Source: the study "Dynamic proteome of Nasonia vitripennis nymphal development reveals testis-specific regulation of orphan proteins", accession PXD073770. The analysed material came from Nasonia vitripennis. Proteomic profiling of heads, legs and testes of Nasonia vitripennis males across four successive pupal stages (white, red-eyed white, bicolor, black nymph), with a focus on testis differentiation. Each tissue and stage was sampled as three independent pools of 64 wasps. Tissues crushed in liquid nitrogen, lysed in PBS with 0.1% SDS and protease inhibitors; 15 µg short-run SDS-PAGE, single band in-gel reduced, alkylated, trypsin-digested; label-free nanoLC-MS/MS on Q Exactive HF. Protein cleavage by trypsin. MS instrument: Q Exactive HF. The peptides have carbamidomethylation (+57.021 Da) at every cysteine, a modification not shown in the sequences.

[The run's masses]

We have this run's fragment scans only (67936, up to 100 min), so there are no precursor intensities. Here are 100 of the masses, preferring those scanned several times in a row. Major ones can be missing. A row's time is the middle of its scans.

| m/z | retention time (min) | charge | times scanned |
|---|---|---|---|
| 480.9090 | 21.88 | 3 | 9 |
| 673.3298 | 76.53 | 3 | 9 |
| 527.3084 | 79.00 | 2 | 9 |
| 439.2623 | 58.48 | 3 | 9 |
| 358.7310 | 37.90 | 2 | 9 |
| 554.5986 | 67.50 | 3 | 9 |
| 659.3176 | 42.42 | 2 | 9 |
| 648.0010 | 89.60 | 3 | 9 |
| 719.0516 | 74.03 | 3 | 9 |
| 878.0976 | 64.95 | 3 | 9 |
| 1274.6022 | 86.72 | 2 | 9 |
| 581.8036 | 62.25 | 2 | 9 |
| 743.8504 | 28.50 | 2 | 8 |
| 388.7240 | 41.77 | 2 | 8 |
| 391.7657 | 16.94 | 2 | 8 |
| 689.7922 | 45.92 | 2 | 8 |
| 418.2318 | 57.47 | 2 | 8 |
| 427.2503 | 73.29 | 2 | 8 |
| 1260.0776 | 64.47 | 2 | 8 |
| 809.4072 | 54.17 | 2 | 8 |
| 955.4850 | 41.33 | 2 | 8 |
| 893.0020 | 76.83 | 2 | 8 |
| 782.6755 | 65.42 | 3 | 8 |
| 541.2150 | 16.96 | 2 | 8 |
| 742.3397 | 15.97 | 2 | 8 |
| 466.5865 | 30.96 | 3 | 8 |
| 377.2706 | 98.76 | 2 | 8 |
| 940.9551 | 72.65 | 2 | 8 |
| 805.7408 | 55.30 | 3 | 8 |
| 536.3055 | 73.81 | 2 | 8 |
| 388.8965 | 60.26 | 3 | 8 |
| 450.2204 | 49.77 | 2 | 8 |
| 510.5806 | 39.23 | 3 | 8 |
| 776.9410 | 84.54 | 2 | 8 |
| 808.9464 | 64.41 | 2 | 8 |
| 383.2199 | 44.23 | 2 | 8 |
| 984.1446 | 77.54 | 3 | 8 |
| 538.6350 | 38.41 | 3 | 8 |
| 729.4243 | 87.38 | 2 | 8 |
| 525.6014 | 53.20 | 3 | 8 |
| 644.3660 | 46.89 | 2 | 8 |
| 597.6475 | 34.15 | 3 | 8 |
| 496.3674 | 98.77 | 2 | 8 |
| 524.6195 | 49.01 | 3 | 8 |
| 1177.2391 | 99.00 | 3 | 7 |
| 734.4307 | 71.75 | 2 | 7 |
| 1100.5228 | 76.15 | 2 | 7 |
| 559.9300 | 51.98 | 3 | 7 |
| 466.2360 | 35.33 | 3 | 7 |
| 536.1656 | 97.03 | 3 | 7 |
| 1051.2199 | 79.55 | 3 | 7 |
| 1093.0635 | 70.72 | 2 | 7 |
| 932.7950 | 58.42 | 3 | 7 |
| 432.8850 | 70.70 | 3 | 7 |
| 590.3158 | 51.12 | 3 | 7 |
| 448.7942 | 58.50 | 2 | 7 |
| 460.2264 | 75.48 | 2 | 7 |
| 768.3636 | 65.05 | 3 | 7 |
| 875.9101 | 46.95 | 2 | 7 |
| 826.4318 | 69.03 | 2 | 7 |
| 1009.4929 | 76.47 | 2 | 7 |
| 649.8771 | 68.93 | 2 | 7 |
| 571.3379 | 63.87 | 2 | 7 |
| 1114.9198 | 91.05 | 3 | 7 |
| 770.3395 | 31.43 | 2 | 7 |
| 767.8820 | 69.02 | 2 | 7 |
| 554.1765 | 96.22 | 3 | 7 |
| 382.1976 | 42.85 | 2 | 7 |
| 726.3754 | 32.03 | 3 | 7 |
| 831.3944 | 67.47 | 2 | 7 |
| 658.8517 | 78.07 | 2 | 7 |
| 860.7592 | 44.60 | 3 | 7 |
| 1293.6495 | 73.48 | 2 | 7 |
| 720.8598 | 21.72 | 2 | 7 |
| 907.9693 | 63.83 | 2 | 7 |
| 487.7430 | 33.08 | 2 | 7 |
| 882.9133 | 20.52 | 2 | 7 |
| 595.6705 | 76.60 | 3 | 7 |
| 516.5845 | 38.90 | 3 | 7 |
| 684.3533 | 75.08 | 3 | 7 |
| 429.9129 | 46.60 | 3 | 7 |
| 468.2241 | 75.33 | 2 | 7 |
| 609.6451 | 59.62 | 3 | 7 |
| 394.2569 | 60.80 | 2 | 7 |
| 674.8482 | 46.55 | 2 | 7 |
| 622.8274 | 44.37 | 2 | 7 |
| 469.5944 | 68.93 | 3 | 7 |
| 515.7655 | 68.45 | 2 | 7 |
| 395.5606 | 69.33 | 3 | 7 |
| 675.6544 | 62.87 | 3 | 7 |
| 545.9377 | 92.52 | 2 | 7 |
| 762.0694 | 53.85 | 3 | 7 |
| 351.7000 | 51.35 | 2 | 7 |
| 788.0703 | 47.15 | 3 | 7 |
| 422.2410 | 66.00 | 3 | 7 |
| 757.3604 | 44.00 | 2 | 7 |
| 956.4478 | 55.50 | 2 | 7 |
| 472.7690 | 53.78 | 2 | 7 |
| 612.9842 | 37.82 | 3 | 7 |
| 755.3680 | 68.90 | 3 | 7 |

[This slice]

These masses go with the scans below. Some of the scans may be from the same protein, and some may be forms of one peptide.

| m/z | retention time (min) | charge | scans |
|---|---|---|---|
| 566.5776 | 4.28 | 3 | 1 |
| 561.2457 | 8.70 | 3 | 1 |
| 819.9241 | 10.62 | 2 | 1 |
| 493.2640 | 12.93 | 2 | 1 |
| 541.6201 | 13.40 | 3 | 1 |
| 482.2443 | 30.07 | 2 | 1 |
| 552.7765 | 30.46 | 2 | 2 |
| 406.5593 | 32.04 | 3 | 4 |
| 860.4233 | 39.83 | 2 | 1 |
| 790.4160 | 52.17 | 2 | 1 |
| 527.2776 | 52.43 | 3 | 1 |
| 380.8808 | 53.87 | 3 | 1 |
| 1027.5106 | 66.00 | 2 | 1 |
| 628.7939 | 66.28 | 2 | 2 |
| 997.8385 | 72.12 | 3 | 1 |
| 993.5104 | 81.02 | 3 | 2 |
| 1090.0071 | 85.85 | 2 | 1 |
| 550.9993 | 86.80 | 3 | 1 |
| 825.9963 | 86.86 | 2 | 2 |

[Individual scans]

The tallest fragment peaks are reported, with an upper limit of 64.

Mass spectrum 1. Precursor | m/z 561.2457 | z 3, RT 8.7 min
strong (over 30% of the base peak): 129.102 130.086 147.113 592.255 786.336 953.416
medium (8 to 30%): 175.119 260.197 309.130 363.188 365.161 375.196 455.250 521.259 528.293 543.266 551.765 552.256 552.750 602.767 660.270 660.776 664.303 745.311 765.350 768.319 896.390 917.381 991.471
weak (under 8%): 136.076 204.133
Candidate peptides:
- YRQSETMGHNDSEK	99%
Source protein: GB1/RHD3-type G domain-containing protein (100123659, A0A7M7QWV9)
Fragment annotation: 129.102 y1-H2O | 130.086 y1-NH3 | 136.076 Imm-Y | 147.113 y1 | 309.130 int GHN | 363.188 y3 | 365.161 y6^2 | 592.255 y5 | 602.767 b10^2 | 660.270 b11^2 | 660.776 b11^2 iso1 | 664.303 b5 | 765.350 b6 | 768.319 b13^2 | 786.336 y7 | 896.390 b7 | 917.381 y8 | 953.416 b8

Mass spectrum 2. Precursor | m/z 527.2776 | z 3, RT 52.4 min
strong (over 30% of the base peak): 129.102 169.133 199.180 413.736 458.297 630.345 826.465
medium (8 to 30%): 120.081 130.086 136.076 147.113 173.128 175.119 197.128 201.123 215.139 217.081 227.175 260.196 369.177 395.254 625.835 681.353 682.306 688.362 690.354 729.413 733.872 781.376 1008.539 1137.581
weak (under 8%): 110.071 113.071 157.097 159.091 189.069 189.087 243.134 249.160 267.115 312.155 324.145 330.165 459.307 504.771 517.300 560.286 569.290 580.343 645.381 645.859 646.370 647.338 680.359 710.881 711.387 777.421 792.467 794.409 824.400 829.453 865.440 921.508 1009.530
Candidate peptides:
- LSEIESEFKEQLK	99%
Source protein: GB1/RHD3-type G domain-containing protein (100123659, A0A7M7QWV9)
Fragment annotation: 120.081 Imm-F | 129.102 y1-H2O | 130.086 y1-NH3 | 147.113 y1 | 173.128 a2 | 201.123 b2 | 260.196 y2 | 312.155 b3-H2O | 330.165 b3 | 504.771 y8^2 | 517.300 y4 | 560.286 y9-H2O^2 | 569.290 y9^2 | 625.835 y10^2 | 681.353 y11-H2O^2 | 690.354 y11^2 | 733.872 y12^2 | 792.467 y6 | 921.508 y7 | 1008.539 y8 | 1137.581 y9
Probably mixed in: LIPVGDPTLK/2 at m/z 526.82, with 227.175 b2 | 458.297 y4 | 630.345 y6 | 729.413 y7 | 826.465 y8

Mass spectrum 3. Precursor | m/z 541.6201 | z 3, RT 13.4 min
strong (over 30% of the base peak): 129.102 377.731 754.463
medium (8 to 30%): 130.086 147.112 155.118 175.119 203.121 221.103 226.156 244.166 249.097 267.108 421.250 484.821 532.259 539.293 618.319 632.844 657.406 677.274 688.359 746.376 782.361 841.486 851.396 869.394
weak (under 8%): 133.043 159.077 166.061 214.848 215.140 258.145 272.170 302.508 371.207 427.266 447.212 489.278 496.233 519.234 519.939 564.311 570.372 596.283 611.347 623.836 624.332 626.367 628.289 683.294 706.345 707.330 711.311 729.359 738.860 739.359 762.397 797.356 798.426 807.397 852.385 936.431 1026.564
Candidate peptides:
- VMQHTGGASPSVRPAK	98%
Source protein: GB1/RHD3-type G domain-containing protein (100123659, A0A7M7QWV9)
Fragment annotation: 129.102 y1-H2O | 130.086 y1-NH3 | 147.112 y1 | 159.077 int TG | 203.121 a2 | 377.731 y7^2 | 421.250 y8^2 | 496.233 b4 | 564.311 y12^2 | 570.372 y5 | 623.836 y13-H2O^2 | 624.332 y13-NH3^2 | 632.844 y13^2 | 657.406 y6 | 688.359 y14-NH3^2 | 711.311 b7 | 738.860 b15^2 | 739.359 b15^2 iso1 | 754.463 y7 | 762.397 y15^2 | 782.361 b8 | 841.486 y8 | 851.396 b9-H2O | 869.394 b9 | 1026.564 y11

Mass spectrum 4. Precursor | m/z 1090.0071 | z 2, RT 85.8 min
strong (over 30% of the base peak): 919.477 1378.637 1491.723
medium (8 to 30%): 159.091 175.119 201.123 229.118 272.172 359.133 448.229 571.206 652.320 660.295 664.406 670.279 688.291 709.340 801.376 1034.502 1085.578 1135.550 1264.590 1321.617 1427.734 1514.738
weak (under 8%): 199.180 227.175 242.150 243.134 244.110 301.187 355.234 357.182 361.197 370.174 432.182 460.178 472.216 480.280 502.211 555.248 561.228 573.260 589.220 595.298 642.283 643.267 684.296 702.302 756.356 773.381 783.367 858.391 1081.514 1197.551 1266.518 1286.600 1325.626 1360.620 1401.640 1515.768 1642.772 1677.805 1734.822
Candidate peptides:
- VETDGWLGGETDPLGGFSWR	99%
Source protein: GB1/RHD3-type G domain-containing protein (100123659, A0A7M7QWV9)
Fragment annotation: 159.091 Imm-W | 175.119 y1 | 201.123 a2 | 229.118 b2 | 244.110 int GW | 359.133 int DGW | 361.197 y2 | 448.229 y3 | 460.178 int TDGW | 472.216 int DGWL | 502.211 b5 | 595.298 y4 | 652.320 y5 | 660.295 a6 | 670.279 b6-H2O | 688.291 b6 | 709.340 y6 | 773.381 a7 | 783.367 b7-H2O | 801.376 b7 | 858.391 b8 | 919.477 y8 | 1034.502 y9 | 1135.550 y10 | 1264.590 y11 | 1321.617 y12 | 1360.620 y13-H2O | 1378.637 y13 | 1491.723 y14 | 1677.805 y15 | 1734.822 y16

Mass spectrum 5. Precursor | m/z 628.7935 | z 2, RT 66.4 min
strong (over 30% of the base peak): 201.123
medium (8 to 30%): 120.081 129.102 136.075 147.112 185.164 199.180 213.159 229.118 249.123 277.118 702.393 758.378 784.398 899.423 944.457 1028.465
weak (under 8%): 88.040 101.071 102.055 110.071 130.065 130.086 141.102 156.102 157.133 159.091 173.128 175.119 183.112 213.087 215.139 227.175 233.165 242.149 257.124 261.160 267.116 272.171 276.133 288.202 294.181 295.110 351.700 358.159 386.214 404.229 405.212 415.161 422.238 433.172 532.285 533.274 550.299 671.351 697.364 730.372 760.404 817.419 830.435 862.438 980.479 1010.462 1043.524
Candidate peptides:
- DIEDSFQQFK	99%
Source protein: GB1/RHD3-type G domain-containing protein (100123659, A0A7M7QWV9)
Fragment annotation: 88.040 a1 | 101.071 Imm-Q | 102.055 Imm-E | 120.081 Imm-F | 129.102 y1-H2O | 130.086 y1-NH3 | 147.112 y1 | 201.123 a2 | 229.118 b2 | 257.124 int QQ | 276.133 int FQ | 294.181 y2 | 358.159 b3 | 404.229 y3-H2O | 405.212 y3-NH3 | 422.238 y3 | 532.285 y4-H2O | 533.274 y4-NH3 | 550.299 y4 | 697.364 y5 | 784.398 y6 | 899.423 y7 | 1010.462 y8-H2O | 1028.465 y8
Probably mixed in: VLVWSGLDNPR/2 at m/z 628.35, with 175.119 y1 | 213.159 b2 | 272.171 y2 | 386.214 y3 | 758.378 y7 | 944.457 y8 | 1043.524 y9

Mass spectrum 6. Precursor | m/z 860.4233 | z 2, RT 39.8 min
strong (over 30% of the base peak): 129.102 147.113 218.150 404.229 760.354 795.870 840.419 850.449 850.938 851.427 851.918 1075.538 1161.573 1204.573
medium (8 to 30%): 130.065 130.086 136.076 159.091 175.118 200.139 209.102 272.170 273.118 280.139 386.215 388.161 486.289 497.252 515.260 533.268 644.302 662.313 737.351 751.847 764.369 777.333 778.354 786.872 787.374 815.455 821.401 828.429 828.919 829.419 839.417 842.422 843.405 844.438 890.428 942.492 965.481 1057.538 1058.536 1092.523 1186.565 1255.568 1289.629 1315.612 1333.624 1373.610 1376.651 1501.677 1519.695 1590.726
Candidate peptides: none found
A peptide near this m/z would explain some peaks: KAWEEGKIDEEWAK/2 at m/z 859.92, with 147.113 y1 | 200.139 b2 | 218.150 y2 | 404.229 y3 | 515.260 b4 | 533.268 y4 | 644.302 b5 | 662.313 y5 | 829.419 b7 | 890.428 y7 | 1057.538 b9 | 1075.538 y9 | 1315.612 b11 | 1333.624 y11

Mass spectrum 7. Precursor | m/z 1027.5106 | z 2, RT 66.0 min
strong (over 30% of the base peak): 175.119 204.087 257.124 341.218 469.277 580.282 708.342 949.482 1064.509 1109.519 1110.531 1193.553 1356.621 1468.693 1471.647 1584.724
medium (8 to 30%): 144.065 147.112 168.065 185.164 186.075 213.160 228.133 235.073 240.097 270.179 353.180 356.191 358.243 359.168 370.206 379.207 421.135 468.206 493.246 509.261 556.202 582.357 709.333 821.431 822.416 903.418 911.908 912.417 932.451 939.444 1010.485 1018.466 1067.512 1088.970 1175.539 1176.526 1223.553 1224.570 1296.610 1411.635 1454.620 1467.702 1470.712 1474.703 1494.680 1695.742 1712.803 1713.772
Candidate peptides:
- IVQQLDYEDQLQSNGFR at M+1	90%
Source protein: Neural-cadherin (A0A7M7PZZ6)
Fragment annotation: 175.119 y1 | 185.164 a2 | 213.160 b2 | 228.133 int VQ | 257.124 int QQ | 341.218 b3 | 356.191 int VQQ | 370.206 int QQL | 379.207 y3 | 469.277 b4 | 493.246 y4 | 580.282 y5 | 582.357 b5 | 708.342 y6 | 821.431 y7 | 911.908 y15-H2O^2 | 912.417 y15-NH3^2 | 932.451 y8-NH3 | 949.482 y8 | 1064.509 y9 | 1175.539 y10-H2O | 1176.526 y10-NH3 | 1193.553 y10 | 1356.621 y11 | 1454.620 y12-NH3 | 1471.647 y12 | 1584.724 y13 | 1695.742 y14-NH3 | 1712.803 y14

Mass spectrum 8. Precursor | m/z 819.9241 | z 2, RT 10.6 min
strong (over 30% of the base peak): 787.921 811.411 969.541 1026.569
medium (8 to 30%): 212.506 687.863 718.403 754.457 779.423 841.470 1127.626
Candidate peptides:
- VM[Oxidation]QHTGGASPSVRPAK	90%
Source protein: GB1/RHD3-type G domain-containing protein (100123659, A0A7M7QWV9)
Fragment annotation: 687.863 y14-H2O^2 | 754.457 y7 | 787.921 p-CH4SO^2 | 811.411 p-NH3^2 | 969.541 y10 | 1026.569 y11 | 1127.626 y12

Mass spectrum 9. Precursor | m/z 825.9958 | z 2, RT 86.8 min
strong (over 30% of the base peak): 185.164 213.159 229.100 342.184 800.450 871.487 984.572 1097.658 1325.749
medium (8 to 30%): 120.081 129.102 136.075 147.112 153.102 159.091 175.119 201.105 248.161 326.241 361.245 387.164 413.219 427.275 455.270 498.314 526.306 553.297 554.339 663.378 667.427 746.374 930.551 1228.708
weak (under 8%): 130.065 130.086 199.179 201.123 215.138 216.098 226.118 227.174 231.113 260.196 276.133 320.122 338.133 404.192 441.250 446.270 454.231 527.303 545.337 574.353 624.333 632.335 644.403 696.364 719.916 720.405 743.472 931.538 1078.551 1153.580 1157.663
Candidate peptides:
- VLIPMLLAPENLVTK	99%
Source protein: GB1/RHD3-type G domain-containing protein (100123659, A0A7M7QWV9)
Fragment annotation: 129.102 y1-H2O | 130.086 y1-NH3 | 147.112 y1 | 185.164 a2 | 199.179 int LI-CO | 201.105 int PM-CO | 201.123 int VT | 213.159 b2 | 227.174 int LI | 229.100 int PM | 248.161 y2 | 326.241 b3 | 342.184 int IPM | 454.231 int PENL | 455.270 int LIPM | 526.306 int PMLLA | 553.297 int PENLV | 554.339 b5 | 574.353 y5 | 663.378 y12^2 | 667.427 b6 | 719.916 y13^2 | 800.450 y7 | 871.487 y8 | 984.572 y9 | 1097.658 y10 | 1228.708 y11 | 1325.749 y12

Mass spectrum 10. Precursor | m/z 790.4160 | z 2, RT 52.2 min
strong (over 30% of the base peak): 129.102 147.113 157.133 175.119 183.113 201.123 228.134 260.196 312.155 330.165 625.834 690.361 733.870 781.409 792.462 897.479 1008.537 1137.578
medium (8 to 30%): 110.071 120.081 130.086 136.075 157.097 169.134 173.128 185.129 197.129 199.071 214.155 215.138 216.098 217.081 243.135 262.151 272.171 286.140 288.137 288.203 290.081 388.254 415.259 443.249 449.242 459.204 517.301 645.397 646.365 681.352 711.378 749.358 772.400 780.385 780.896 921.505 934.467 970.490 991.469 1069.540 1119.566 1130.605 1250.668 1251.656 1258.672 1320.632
Same neutral mass as scan 2, in a different charge state and at about the same time. Recurring here: that scan's y4, y6, y7, y8, y9, y10^2, y11^2 and y12^2.
Candidate peptides:
- LSEIESEFKEQLK	99%
Source protein: GB1/RHD3-type G domain-containing protein (100123659, A0A7M7QWV9)
Fragment annotation: 120.081 Imm-F | 129.102 y1-H2O | 130.086 y1-NH3 | 147.113 y1 | 173.128 a2 | 183.113 b2-H2O | 199.071 int SE-H2O | 201.123 b2 | 215.138 int EI-CO | 217.081 int SE | 243.135 int EI | 260.196 y2 | 312.155 b3-H2O | 330.165 b3 | 388.254 y3 | 443.249 b4 | 517.301 y4 | 625.834 y10^2 | 645.397 y5 | 681.352 y11-H2O^2 | 690.361 y11^2 | 733.870 y12^2 | 781.409 p-H2O^2 | 792.462 y6 | 921.505 y7 | 1008.537 y8 | 1119.566 y9-H2O | 1137.578 y9 | 1250.668 y10 | 1320.632 b11

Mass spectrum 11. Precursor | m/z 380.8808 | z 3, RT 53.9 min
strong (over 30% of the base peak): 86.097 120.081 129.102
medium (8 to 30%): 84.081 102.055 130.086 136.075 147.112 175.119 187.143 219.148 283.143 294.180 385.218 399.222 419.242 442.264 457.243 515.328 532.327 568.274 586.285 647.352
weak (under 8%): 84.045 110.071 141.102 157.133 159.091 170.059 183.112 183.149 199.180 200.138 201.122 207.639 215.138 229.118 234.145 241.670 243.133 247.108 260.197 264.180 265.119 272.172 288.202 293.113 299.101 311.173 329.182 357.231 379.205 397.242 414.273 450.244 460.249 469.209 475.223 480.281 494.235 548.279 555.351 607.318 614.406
Candidate peptides:
- AKELLEYFK	99%
Source protein: GB1/RHD3-type G domain-containing protein (100123659, A0A7M7QWV9)
Fragment annotation: 84.045 Imm-E-H2O | 84.081 Imm-K-NH3 | 86.097 Imm-L/I | 102.055 Imm-E | 120.081 Imm-F | 129.102 y1-H2O | 130.086 y1-NH3 | 136.075 Imm-Y | 147.112 y1 | 183.112 b2-NH3 | 200.138 b2 | 215.138 int EL-CO | 243.133 int EL | 265.119 int EY-CO | 293.113 int EY | 294.180 y2 | 311.173 b3-H2O | 329.182 b3 | 414.273 a4 | 442.264 b4 | 457.243 y3 | 555.351 b5 | 568.274 y4-H2O | 586.285 y4

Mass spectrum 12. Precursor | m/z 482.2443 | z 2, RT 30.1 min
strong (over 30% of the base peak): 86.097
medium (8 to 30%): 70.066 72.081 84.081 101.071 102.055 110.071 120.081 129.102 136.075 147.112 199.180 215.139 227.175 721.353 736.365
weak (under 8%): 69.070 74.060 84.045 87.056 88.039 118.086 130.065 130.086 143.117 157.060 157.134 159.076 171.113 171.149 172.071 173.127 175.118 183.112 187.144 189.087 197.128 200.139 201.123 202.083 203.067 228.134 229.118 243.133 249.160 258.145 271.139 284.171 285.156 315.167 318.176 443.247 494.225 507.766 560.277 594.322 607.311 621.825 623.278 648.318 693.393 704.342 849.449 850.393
Candidate peptides:
- IENLSMEK	99%
Source protein: GB1/RHD3-type G domain-containing protein (100123659, A0A7M7QWV9)
Fragment annotation: 84.045 Imm-E-H2O | 84.081 Imm-K-NH3 | 86.097 Imm-L/I | 87.056 Imm-N | 102.055 Imm-E | 129.102 y1-H2O | 130.086 y1-NH3 | 147.112 y1 | 215.139 a2 | 243.133 b2 | 258.145 y2-H2O | 315.167 int NLS | 494.225 y4 | 607.311 y5 | 721.353 y6 | 850.393 y7

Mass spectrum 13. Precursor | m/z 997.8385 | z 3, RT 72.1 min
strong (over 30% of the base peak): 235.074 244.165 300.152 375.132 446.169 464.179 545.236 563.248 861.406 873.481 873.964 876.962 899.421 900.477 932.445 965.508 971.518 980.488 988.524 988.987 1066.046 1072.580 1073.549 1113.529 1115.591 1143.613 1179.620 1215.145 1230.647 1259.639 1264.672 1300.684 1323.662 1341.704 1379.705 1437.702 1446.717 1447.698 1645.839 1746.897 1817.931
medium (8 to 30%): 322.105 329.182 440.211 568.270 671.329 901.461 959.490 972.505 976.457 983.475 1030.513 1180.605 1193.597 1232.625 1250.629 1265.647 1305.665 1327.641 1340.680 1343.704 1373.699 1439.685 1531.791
Candidate peptides:
- SM[Oxidation]SAAVAQVAEIATNSTLSATANATANGKPK	99%
Source protein: GB1/RHD3-type G domain-containing protein (100123659, A0A7M7QWV9)
Fragment annotation: 235.074 b2 | 244.165 y2 | 322.105 b3 | 329.182 int SAAV | 375.132 b4-H2O | 446.169 b5-H2O | 464.179 b5 | 545.236 b6-H2O | 563.248 b6 | 861.406 b9 | 873.964 y18^2 | 900.477 y9 | 932.445 b10 | 971.518 y10 | 1066.046 y22^2 | 1072.580 y11 | 1115.591 y23^2 | 1143.613 y12 | 1179.620 y24^2 | 1215.145 y25^2 | 1230.647 y13 | 1264.672 y26^2 | 1343.704 y14 | 1531.791 y16 | 1645.839 y17 | 1746.897 y18 | 1817.931 y19

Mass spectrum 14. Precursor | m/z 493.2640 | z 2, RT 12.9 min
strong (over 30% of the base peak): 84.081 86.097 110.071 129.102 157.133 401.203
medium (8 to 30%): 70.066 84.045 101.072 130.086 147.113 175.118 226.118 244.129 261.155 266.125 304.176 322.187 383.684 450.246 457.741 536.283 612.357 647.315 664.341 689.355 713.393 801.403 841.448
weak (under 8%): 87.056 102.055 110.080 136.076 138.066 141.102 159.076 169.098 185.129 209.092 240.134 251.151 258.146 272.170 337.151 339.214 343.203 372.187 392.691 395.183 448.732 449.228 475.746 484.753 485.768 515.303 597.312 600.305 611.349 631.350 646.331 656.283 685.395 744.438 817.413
Candidate peptides:
- ALHQFQNK	99%
Source protein: GB1/RHD3-type G domain-containing protein (100123659, A0A7M7QWV9)
Fragment annotation: 84.045 Imm-Q-NH3 | 84.081 Imm-K-NH3 | 86.097 Imm-L/I | 87.056 Imm-N | 101.072 Imm-Q | 110.071 Imm-H | 129.102 y1-H2O | 130.086 y1-NH3 | 147.113 y1 | 157.133 a2 | 185.129 b2 | 244.129 y2-NH3 | 251.151 int LH | 261.155 y2 | 266.125 int HQ | 304.176 b3-H2O | 322.187 b3 | 372.187 y3-NH3 | 392.691 y6-NH3^2 | 401.203 y6^2 | 449.228 y7-NH3^2 | 450.246 b4 | 457.741 y7^2 | 484.753 p-NH3^2 | 536.283 y4 | 597.312 b5 | 647.315 y5-NH3 | 664.341 y5 | 801.403 y6

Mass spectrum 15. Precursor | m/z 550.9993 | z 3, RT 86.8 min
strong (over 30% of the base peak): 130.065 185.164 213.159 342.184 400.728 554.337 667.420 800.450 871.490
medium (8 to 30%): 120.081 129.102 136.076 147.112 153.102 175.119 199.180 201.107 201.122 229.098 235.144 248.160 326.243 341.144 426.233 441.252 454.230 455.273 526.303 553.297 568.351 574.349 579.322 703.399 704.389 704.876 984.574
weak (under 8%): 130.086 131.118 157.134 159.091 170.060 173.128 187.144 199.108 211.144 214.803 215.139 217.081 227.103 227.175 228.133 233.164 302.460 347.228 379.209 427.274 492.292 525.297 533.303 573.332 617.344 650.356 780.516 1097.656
The same neutral mass as scan 9, in a different charge state and at about the same time. Recurring here: that scan's b6, y1, y2, y5, y7, y8, y9 and y10.
Candidate peptides:
- VLIPMLLAPENLVTK	99%
Source protein: GB1/RHD3-type G domain-containing protein (100123659, A0A7M7QWV9)
Fragment annotation: 129.102 y1-H2O | 130.086 y1-NH3 | 147.112 y1 | 173.128 int VT-CO | 185.164 a2 | 199.108 int PE-CO | 199.180 int LI-CO | 201.107 int PM-CO | 201.122 int VT | 211.144 int IP | 213.159 b2 | 227.103 int PE | 227.175 int LI | 228.133 int NL | 229.098 int PM | 248.160 y2 | 326.243 b3 | 341.144 int PEN | 342.184 int IPM | 347.228 y3 | 400.728 y7^2 | 454.230 int PENL | 526.303 int PMLLA | 553.297 int PENLV | 554.337 b5 | 574.349 y5 | 667.420 b6 | 703.399 y6 | 800.450 y7 | 871.490 y8 | 984.574 y9 | 1097.656 y10

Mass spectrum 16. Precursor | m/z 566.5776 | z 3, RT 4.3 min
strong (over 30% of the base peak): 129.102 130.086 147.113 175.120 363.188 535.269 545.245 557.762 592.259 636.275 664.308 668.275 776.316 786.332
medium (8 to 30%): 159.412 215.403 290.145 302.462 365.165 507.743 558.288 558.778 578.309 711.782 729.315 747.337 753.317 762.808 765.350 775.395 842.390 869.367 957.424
Against scan 1, this peptide measures about 16.00 Da heavier. Shared peaks include scan 1's b5, b6, y1, y3, y5, y6^2 and y7. Shifted by that mass, divided by the ion's charge: scan 1's b11^2 to 668.275, b13^2 to 776.316.
Candidate peptides:
- YRQSETM[Oxidation]GHNDSEK	99%
Source protein: GB1/RHD3-type G domain-containing protein (100123659, A0A7M7QWV9)
Fragment annotation: 129.102 y1-H2O | 130.086 y1-NH3 | 147.113 y1 | 363.188 y3 | 365.165 y6^2 | 535.269 b4 | 545.245 p-CH4SO^3 | 592.259 y5 | 664.308 b5 | 668.275 b11^2 | 711.782 b12^2 | 729.315 y6 | 747.337 b6-H2O | 765.350 b6 | 776.316 b13^2 | 786.332 y7

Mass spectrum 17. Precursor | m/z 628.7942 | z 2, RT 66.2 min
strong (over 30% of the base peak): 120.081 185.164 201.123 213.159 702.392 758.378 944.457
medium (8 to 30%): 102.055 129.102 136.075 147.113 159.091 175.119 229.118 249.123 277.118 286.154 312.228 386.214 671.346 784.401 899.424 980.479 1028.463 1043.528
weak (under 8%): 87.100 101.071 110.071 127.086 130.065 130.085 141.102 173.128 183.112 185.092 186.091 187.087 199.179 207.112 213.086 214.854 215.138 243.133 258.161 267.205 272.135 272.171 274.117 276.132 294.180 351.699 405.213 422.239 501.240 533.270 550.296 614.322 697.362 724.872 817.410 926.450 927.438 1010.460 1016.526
Same precursor as scan 5 and at about the same time. Recurring here: that scan's y1, y2, y3, y4, y5, y6, y7 and y8.
Candidate peptides:
- DIEDSFQQFK	99%
Source protein: GB1/RHD3-type G domain-containing protein (100123659, A0A7M7QWV9)
Fragment annotation: 101.071 Imm-Q | 102.055 Imm-E | 120.081 Imm-F | 129.102 y1-H2O | 130.085 y1-NH3 | 147.113 y1 | 201.123 a2 | 229.118 b2 | 294.180 y2 | 405.213 y3-NH3 | 422.239 y3 | 533.270 y4-NH3 | 550.296 y4 | 697.362 y5 | 784.401 y6 | 899.424 y7 | 1010.460 y8-H2O | 1028.463 y8
Probably mixed in: VLVWSGLDNPR/2 at m/z 628.35, with 175.119 y1 | 213.159 b2 | 272.171 y2 | 312.228 b3 | 386.214 y3 | 501.240 y4 | 614.322 y5 | 671.346 y6 | 758.378 y7 | 944.457 y8 | 1043.528 y9

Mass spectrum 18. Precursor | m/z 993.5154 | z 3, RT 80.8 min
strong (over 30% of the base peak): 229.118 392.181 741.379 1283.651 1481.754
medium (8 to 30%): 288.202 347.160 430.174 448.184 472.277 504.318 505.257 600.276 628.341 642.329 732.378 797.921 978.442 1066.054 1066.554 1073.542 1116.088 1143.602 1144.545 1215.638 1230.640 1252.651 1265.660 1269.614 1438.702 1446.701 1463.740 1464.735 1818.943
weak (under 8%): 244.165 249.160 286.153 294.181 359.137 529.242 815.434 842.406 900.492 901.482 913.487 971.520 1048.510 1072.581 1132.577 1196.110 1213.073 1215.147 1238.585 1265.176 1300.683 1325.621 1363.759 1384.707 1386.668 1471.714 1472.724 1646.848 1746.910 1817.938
Candidate peptides:
- SMSAAVAQVAEIATN[Deamidated]STLSATANATANGKPK at M+2	50%
- SMSAAVAQVAEIATNSTLSATANATANGKPK at M+3	30%
- SMSAAVAQ[Deamidated]VAEIATNSTLSATANATANGKPK at M+2	10%
Source protein: GB1/RHD3-type G domain-containing protein (100123659, A0A7M7QWV9)
Fragment annotation (best match): 244.165 y2 | 359.137 b4-H2O | 430.174 b5-H2O | 448.184 b5 | 529.242 b6-H2O | 600.276 b7-H2O | 900.492 y9 | 971.520 y10 | 1066.554 y22^2 | 1072.581 y11 | 1116.088 y23^2 | 1143.602 y12 | 1215.638 y25^2 | 1230.640 y13 | 1265.176 y26^2 | 1300.683 y27^2 | 1646.848 y17 | 1818.943 y19

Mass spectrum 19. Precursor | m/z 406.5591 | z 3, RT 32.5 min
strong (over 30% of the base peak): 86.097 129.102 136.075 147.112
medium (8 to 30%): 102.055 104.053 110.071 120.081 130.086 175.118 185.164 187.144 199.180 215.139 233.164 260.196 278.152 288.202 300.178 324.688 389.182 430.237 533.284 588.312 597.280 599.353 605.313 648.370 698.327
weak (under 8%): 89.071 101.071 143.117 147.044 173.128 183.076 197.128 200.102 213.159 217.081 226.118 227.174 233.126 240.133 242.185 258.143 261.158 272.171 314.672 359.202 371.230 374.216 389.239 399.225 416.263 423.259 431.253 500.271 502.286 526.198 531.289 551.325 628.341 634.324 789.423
Candidate peptides: no confident match

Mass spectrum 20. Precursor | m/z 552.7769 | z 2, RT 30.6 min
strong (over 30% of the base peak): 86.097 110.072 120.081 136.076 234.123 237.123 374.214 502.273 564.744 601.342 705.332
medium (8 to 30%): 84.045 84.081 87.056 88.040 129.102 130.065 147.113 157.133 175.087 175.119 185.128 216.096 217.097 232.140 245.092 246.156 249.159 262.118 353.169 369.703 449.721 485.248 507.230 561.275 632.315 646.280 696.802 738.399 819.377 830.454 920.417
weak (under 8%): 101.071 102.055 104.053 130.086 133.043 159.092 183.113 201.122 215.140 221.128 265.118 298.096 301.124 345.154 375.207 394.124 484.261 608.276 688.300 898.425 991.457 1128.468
Candidate peptides:
- IATNPNFDGR	99%
Source protein: GB1/RHD3-type G domain-containing protein (100123659, A0A7M7QWV9)
Fragment annotation: 86.097 Imm-L/I | 87.056 Imm-N | 88.040 Imm-D | 120.081 Imm-F | 157.133 a2 | 175.119 y1 | 185.128 b2 | 232.140 y2 | 353.169 y6^2 | 608.276 y5 | 688.300 y6-NH3 | 705.332 y6 | 819.377 y7 | 920.417 y8 | 991.457 y9
Probably mixed in: NFTYDDCHVQGAAR/3 at m/z 551.91, with 246.156 y2 | 262.118 b2 | 374.214 y4 | 502.273 y5 | 601.342 y6 | 738.399 y7 | 898.425 y8

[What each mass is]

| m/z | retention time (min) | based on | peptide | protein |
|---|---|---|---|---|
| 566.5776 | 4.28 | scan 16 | YRQSETM[Oxidation]GHNDSEK | GB1/RHD3-type G domain-containing protein (A0A7M7QWV9) |
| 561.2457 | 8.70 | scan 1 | YRQSETMGHNDSEK | GB1/RHD3-type G domain-containing protein (A0A7M7QWV9) |
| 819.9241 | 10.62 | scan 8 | VM[Oxidation]QHTGGASPSVRPAK | GB1/RHD3-type G domain-containing protein (A0A7M7QWV9) |
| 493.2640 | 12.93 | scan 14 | ALHQFQNK | GB1/RHD3-type G domain-containing protein (A0A7M7QWV9) |
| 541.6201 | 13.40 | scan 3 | VMQHTGGASPSVRPAK | GB1/RHD3-type G domain-containing protein (A0A7M7QWV9) |
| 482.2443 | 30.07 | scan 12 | IENLSMEK | GB1/RHD3-type G domain-containing protein (A0A7M7QWV9) |
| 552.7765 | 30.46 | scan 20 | IATNPNFDGR | GB1/RHD3-type G domain-containing protein (A0A7M7QWV9) |
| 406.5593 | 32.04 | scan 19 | unknown | - |
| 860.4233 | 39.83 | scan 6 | unknown | - |
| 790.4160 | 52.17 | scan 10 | LSEIESEFKEQLK | GB1/RHD3-type G domain-containing protein (A0A7M7QWV9) |
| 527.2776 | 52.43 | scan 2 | LSEIESEFKEQLK | GB1/RHD3-type G domain-containing protein (A0A7M7QWV9) |
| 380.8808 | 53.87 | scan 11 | AKELLEYFK | GB1/RHD3-type G domain-containing protein (A0A7M7QWV9) |
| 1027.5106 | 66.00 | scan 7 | IVQQLDYEDQLQSNGFR at M+1 | Neural-cadherin (A0A7M7PZZ6) |
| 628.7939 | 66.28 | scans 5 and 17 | DIEDSFQQFK | GB1/RHD3-type G domain-containing protein (A0A7M7QWV9) |
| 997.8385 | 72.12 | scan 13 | SM[Oxidation]SAAVAQVAEIATNSTLSATANATANGKPK | GB1/RHD3-type G domain-containing protein (A0A7M7QWV9) |
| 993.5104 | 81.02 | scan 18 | SMSAAVAQVAEIATN[Deamidated]STLSATANATANGKPK at M+2 (uncertain) | GB1/RHD3-type G domain-containing protein (A0A7M7QWV9) |
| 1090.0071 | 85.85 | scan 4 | VETDGWLGGETDPLGGFSWR | GB1/RHD3-type G domain-containing protein (A0A7M7QWV9) |
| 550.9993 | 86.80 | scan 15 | VLIPMLLAPENLVTK | GB1/RHD3-type G domain-containing protein (A0A7M7QWV9) |
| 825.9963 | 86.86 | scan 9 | VLIPMLLAPENLVTK | GB1/RHD3-type G domain-containing protein (A0A7M7QWV9) |

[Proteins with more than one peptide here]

- Scans 1, 2, 3, 4, 5, 8, 9, 10, 11, 12, 13, 14, 15, 16, 17, 18 and 20: 11 peptides of GB1/RHD3-type G domain-containing protein (100123659, A0A7M7QWV9). These scans cover residues 54-69, 84-97, 109-116, 191-210, 373-410, 419-427, 495-502, 521-530 and 627-657 of its 659 residues.